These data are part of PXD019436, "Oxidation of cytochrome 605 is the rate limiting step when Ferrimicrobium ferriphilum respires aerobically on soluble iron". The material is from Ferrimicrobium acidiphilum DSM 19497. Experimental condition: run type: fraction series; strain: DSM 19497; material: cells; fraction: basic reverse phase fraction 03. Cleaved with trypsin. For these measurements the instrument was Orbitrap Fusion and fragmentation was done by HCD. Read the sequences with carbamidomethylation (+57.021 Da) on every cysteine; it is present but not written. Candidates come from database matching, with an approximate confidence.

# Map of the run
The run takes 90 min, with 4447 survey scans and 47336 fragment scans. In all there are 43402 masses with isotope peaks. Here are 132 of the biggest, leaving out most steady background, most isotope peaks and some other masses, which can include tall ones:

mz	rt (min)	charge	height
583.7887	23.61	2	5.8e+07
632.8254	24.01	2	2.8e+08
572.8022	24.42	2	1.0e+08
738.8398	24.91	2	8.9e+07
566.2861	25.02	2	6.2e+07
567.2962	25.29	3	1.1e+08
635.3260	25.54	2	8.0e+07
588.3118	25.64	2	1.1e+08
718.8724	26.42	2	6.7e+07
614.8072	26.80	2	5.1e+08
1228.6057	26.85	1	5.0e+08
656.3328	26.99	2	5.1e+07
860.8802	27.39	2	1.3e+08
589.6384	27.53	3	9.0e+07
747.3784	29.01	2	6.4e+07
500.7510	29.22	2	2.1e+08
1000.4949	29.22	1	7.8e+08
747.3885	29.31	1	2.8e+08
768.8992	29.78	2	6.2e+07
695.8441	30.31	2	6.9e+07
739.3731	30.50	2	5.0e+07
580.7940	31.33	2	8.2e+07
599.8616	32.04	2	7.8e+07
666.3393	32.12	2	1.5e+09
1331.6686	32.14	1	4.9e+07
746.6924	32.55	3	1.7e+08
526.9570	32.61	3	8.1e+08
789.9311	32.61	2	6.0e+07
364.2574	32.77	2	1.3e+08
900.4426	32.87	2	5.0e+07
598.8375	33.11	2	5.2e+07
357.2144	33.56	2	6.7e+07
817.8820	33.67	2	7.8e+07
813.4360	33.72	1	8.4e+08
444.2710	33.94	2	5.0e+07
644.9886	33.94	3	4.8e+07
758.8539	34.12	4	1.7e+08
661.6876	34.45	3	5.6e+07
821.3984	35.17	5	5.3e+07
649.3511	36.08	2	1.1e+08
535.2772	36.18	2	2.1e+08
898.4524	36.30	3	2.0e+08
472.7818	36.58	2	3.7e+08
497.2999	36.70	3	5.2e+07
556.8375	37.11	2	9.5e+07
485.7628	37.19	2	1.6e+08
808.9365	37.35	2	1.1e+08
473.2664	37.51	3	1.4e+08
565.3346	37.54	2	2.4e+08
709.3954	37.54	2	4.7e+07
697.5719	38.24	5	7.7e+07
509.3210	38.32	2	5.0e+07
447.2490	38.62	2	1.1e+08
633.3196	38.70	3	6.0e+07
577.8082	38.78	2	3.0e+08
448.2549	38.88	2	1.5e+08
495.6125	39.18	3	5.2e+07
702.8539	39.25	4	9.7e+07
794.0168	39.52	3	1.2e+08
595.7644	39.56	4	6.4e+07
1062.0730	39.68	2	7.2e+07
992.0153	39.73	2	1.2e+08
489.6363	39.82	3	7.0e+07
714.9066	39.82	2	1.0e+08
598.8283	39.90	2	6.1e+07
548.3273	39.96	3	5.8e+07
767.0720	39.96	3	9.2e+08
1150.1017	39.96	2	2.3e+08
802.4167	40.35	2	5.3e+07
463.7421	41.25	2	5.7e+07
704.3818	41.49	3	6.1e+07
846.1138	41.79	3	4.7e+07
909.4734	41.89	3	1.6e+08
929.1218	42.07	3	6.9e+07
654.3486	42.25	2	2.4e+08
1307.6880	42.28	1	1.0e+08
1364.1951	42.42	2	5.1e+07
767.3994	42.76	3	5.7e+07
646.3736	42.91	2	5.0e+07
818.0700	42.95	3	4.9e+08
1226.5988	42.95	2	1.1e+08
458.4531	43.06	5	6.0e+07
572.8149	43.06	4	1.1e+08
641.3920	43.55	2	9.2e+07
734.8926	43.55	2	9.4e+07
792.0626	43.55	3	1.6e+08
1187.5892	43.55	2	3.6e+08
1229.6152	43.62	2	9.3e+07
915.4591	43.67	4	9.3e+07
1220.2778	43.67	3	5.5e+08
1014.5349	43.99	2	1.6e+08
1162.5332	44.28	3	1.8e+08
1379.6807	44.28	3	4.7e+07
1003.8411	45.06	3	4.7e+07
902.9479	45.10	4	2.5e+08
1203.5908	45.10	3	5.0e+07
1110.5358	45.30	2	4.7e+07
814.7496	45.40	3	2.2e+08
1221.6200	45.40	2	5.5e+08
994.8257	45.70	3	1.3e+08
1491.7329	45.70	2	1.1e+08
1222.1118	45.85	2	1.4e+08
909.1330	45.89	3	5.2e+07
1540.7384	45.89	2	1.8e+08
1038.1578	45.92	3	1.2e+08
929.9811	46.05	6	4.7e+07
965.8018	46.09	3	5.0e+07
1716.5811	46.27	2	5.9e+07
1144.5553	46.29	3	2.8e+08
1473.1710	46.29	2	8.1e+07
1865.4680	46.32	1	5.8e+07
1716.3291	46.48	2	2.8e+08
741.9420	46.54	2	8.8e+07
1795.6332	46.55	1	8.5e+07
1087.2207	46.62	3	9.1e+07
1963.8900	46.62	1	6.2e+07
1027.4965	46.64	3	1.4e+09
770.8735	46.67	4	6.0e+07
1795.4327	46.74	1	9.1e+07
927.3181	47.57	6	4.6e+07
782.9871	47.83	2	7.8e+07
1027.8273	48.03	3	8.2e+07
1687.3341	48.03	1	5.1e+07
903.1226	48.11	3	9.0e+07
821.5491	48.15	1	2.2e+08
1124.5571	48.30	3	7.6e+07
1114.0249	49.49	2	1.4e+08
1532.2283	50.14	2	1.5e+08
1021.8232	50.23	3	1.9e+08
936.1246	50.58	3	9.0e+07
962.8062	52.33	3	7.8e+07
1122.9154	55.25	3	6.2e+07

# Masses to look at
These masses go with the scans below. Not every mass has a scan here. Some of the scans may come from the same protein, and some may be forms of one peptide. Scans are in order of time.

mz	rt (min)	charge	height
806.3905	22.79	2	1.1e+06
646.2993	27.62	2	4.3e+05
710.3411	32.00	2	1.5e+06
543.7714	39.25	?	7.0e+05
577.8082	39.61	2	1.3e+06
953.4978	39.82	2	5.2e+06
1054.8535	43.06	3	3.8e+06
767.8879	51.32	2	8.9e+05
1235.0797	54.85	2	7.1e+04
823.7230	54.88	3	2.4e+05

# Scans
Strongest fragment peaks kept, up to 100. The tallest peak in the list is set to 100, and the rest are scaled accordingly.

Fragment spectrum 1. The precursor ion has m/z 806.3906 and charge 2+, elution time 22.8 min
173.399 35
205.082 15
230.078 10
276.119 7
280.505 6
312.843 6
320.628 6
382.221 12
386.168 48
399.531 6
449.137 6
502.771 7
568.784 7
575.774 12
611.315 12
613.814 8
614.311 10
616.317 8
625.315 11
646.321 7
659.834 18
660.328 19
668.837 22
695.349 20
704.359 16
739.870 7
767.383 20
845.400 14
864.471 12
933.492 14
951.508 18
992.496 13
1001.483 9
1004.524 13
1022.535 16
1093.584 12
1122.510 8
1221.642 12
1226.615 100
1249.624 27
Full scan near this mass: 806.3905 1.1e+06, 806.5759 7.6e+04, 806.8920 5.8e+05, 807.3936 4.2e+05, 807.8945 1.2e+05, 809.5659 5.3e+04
Peak labels: y2 = 205.082; y3 = 276.119; y9 = 845.400; y13 = 1226.615; y13 2+ = 613.814; b4 = 386.168; b8 = 767.383; b10 = 992.496; b12 2+ = 568.784; b13 = 1249.624; b13 2+ = 625.315; b14 2+ = 668.837; b15 2+ = 704.359; b16 2+ = 739.870; b13-H2O 2+ = 616.317; b14-H2O 2+ = 659.834; b14-NH3 2+ = 660.328; b15-H2O 2+ = 695.349; a13 = 1221.642; int(ND) = 230.078; int(RPQ) = 382.221; y13 2+ iso1 = 614.311
Candidate: VGNDPGARPQSGLSAAD
Est. probability: 99%

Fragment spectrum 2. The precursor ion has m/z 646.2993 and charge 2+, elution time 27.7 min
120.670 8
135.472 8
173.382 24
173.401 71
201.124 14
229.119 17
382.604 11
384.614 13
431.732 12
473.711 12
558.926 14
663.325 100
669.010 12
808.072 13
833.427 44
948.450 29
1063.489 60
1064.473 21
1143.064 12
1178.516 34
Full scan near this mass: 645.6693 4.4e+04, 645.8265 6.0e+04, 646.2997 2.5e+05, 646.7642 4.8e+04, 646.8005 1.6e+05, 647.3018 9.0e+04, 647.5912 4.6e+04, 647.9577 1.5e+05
Peak labels: y6 = 663.325; y8 = 833.427; y9 = 948.450; y10 = 1063.489; y11 = 1178.516; b2 = 229.119; a2 = 201.124
Candidate: LDDDGLGNGPYR
Est. probability: 90%

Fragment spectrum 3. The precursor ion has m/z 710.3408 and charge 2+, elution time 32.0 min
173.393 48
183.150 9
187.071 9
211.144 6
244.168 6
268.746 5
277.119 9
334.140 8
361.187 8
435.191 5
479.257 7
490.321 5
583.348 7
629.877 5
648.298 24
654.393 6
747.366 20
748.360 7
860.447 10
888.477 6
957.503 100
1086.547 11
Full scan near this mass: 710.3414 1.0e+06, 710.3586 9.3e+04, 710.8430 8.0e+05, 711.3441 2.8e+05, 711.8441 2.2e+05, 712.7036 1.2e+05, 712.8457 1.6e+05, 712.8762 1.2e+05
Peak labels: y3 = 361.187; y6 = 648.298; y7 = 747.366; y8 = 860.447; y9 = 957.503; y9 2+ = 479.257; y10 = 1086.547; b2 = 187.071; b3 = 334.140; int(PI-CO) = 183.150; int(PI) = 211.144; int(FE) = 277.119
Candidate: EGFEPIVATDGQ[+0.9840]R
Est. probability: 95%

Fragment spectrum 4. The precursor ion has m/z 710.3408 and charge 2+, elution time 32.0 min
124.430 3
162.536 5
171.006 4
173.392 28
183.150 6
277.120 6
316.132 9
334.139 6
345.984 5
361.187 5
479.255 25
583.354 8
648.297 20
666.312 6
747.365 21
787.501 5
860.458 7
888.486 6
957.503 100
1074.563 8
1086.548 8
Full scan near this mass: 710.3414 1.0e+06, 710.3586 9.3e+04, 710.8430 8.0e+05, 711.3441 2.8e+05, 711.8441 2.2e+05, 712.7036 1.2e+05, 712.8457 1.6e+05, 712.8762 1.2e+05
Same precursor as scan 3 and at about the same time. Recurring here: scan 3's b3, y3, y6, y7, y9, y9 2+ and y10.
Peak labels: y3 = 361.187; y6 = 648.297; y7 = 747.365; y9 = 957.503; y9 2+ = 479.255; y10 = 1086.548; b3 = 334.139; b3-H2O = 316.132; int(FE) = 277.120
Candidate: EGFEPIVATDGQ[+0.9840]R
Est. probability: 95%

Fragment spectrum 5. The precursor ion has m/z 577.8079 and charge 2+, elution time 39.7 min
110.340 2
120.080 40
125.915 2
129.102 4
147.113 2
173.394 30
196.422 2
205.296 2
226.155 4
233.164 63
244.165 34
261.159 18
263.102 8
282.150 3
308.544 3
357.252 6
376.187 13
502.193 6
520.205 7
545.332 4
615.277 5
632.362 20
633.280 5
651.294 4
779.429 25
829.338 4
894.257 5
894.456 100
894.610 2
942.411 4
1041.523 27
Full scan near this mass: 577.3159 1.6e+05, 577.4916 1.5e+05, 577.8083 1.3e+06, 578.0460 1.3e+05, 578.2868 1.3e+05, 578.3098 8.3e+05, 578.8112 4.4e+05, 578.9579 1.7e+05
Peak labels: y1 = 147.113; y2 = 244.165; y3 = 357.252; y5 = 545.332; y6 = 632.362; y7 = 779.429; y8 = 894.456; y9 = 1041.523; b2 = 261.159; b3 = 376.187; y1-H2O = 129.102; y2-H2O = 226.155; a2 = 233.164; int(FD) = 263.102; immonium F = 120.080
Candidate: LFDFSSTLPK
Est. probability: 99%

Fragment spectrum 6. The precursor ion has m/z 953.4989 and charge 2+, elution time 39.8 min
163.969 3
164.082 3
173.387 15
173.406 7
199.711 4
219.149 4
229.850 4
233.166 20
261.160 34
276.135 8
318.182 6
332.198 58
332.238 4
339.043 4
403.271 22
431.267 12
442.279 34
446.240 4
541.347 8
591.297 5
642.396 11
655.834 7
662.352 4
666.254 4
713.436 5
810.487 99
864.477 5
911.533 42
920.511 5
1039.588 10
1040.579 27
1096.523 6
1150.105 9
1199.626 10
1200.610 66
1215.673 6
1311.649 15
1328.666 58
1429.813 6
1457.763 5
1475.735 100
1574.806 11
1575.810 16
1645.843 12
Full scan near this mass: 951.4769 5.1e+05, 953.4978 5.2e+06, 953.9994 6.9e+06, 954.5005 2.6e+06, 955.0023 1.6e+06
Peak labels: y4 = 442.279; y5 = 541.347; y6 = 642.396; y7 = 713.436; y8 = 810.487; y9 = 911.533; y10 = 1040.579; y11 = 1200.610; y12 = 1328.666; y13 = 1475.735; y14 = 1574.806; y15 = 1645.843; b2 = 261.160; b3 = 332.198; b4 = 431.267; b9 = 1096.523; y12-NH3 = 1311.649; y12-H2O 2+ = 655.834; a2 = 233.166; a4 = 403.271; int(FQ) = 276.135; int(AVF) = 318.182; int(AVFQ) = 446.240; y14 iso1 = 1575.810
Candidate: FIAVFQCQ[+0.9840]TPATVGPIR
Est. probability: 98%

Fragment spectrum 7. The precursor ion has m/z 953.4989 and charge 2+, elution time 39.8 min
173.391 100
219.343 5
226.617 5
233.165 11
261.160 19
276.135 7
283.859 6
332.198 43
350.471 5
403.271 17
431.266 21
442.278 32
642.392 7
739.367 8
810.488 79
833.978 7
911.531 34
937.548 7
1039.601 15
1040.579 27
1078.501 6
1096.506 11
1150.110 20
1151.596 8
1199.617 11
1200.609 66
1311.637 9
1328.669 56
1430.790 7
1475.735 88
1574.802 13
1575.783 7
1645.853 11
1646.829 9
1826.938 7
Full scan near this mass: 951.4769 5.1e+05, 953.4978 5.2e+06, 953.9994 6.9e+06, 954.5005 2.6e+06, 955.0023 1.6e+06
Same precursor as scan 6 and at about the same time. Shared peaks include scan 6's y8, y9, y10, y11, y12, y13, y14 and y15.
Peak labels: y4 = 442.278; y6 = 642.392; y8 = 810.488; y9 = 911.531; y10 = 1040.579; y11 = 1200.609; y12 = 1328.669; y13 = 1475.735; y14 = 1574.802; y15 = 1645.853; b2 = 261.160; b3 = 332.198; b4 = 431.266; b9 = 1096.506; y12-NH3 = 1311.637; b9-H2O = 1078.501; a2 = 233.165; a4 = 403.271; int(FQ) = 276.135
Candidate: FIAVFQCQ[+0.9840]TPATVGPIR
Est. probability: 98%

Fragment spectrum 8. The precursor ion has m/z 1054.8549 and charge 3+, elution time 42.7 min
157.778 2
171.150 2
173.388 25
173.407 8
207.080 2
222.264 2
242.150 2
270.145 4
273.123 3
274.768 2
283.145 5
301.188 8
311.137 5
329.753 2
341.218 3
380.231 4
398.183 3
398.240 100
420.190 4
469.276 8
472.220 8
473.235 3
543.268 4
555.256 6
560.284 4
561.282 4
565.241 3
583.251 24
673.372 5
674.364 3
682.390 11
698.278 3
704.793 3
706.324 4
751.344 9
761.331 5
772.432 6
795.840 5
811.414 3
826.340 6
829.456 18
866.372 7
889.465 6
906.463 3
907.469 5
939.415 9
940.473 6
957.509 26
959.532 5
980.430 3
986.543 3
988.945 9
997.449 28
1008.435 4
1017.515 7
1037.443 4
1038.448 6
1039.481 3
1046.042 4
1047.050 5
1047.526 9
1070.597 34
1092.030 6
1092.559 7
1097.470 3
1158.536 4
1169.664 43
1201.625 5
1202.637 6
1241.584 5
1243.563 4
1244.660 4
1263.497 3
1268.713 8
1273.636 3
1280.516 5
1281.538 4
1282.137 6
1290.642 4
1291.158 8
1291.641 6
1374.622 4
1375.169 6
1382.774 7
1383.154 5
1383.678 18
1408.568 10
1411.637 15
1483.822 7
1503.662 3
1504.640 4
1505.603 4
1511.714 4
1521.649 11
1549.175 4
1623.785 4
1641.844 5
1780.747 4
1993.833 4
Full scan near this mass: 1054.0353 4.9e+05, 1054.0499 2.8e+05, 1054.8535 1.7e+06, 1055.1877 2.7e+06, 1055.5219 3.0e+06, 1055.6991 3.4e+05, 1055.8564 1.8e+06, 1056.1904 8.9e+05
Peak labels: y3 = 301.188; y4 = 398.240; y5 = 469.276; y7 = 682.390; y8 = 829.456; y9 = 957.509; y10 = 1070.597; y11 = 1169.664; y12 = 1268.713; y13 = 1382.774; y14 = 1483.822; y26 2+ = 1290.642; b2 = 311.137; b5 = 583.251; b7 = 751.344; b8 = 866.372; b10 = 1037.443; b13 = 1280.516; b14 = 1408.568; b15 = 1521.649; b18 = 1780.747; y4-H2O = 380.231; y9-NH3 = 940.473; y26-NH3 2+ = 1282.137; b5-H2O = 565.241; b13-NH3 = 1263.497; b15-H2O = 1503.662; b15-NH3 = 1504.640; a2 = 283.145; a5 = 555.256; int(QL) = 242.150; int(VIQ) = 341.218
Candidate: FYSGQPAN[+0.9840]GNGGEQLSATNVVIQFVNAPPGK
Est. probability: 85%
Could also be: FYSGQPANGN[+0.9840]GGEQLSATNVVIQFVNAPPGK (15%)

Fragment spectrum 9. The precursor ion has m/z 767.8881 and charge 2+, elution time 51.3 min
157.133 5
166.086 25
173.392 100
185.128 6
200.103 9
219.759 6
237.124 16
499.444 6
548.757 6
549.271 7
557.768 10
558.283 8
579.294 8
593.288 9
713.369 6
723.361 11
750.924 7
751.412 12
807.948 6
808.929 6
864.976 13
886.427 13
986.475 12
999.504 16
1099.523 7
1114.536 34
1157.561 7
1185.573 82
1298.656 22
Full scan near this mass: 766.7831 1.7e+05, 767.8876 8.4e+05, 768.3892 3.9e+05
Peak labels: y1 = 166.086; y2 = 237.124; b2 = 200.103; b6 = 723.361; b7 = 886.427; b8 = 999.504; b9 = 1114.536; b9 2+ = 557.768; b10 = 1185.573; b10 2+ = 593.288; b11 = 1298.656; b9-H2O 2+ = 548.757; int(AL-CO) = 157.133; int(AL) = 185.128
Candidate: AQSWLHYIDALAF
Est. probability: 99%

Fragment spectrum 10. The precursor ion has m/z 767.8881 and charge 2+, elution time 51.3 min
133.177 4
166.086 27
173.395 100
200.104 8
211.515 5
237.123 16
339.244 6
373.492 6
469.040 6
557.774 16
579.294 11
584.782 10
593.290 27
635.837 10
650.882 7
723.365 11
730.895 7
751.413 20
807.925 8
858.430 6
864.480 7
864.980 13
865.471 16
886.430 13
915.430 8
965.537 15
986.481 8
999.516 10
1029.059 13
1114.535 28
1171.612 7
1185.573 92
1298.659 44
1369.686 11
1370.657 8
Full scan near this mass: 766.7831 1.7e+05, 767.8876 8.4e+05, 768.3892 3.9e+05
Same precursor as scan 9 and at about the same time. Shared peaks include scan 9's b8, b9, b9 2+, b10, b10 2+, b11, y1 and y2.
Peak labels: y1 = 166.086; y2 = 237.123; b2 = 200.104; b6 = 723.365; b7 = 886.430; b8 = 999.516; b9 = 1114.535; b9 2+ = 557.774; b10 = 1185.573; b10 2+ = 593.290; b11 = 1298.659; b12 = 1369.686; b10-NH3 2+ = 584.782; a7 = 858.430
Candidate: AQSWLHYIDALAF
Est. probability: 99%

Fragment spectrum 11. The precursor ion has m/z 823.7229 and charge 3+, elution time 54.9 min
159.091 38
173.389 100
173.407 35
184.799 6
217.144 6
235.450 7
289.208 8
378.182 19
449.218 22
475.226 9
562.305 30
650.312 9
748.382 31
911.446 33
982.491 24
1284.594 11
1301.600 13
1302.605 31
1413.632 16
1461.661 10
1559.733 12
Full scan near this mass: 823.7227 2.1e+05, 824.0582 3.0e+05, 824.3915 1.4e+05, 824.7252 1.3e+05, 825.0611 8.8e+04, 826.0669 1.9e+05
Peak labels: y3 = 378.182; y4 = 449.218; y5 = 562.305; y6 = 748.382; y7 = 911.446; y8 = 982.491; b5 = 475.226; b13 = 1301.600; b13-NH3 = 1284.594; immonium W = 159.091
Candidate: VGGFNPALDSVEDWAYWIACAK
Est. probability: 90%

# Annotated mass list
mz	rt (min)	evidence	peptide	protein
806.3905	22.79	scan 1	VGNDPGARPQSGLSAAD	yerB
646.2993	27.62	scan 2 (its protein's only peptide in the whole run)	LDDDGLGNGPYR	apc4 (rests on one peptide)
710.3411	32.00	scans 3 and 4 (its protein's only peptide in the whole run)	EGFEPIVATDGQ[+0.9840]R	regX32 (rests on one peptide)
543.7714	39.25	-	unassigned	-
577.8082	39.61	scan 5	LFDFSSTLPK	yerB
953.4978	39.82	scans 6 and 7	FIAVFQCQ[+0.9840]TPATVGPIR	yerB
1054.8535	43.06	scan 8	FYSGQPAN[+0.9840]GNGGEQLSATNVVIQFVNAPPGK (site uncertain)	yerB
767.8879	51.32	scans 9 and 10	AQSWLHYIDALAF	yerB
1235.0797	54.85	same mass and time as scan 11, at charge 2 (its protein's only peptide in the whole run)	VGGFNPALDSVEDWAYWIACAK	epsJ (rests on one peptide)
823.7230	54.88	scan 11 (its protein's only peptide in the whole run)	VGGFNPALDSVEDWAYWIACAK	epsJ (rests on one peptide)

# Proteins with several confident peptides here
- Scans 1, 5, 6, 7, 8, 9 and 10: 5 peptides of Putative lipoprotein YerB (yerB, A0A0D8FX20). These scans cover residues 100-116, 130-146, 179-191, 228-237 and 269-299 of its 376 residues.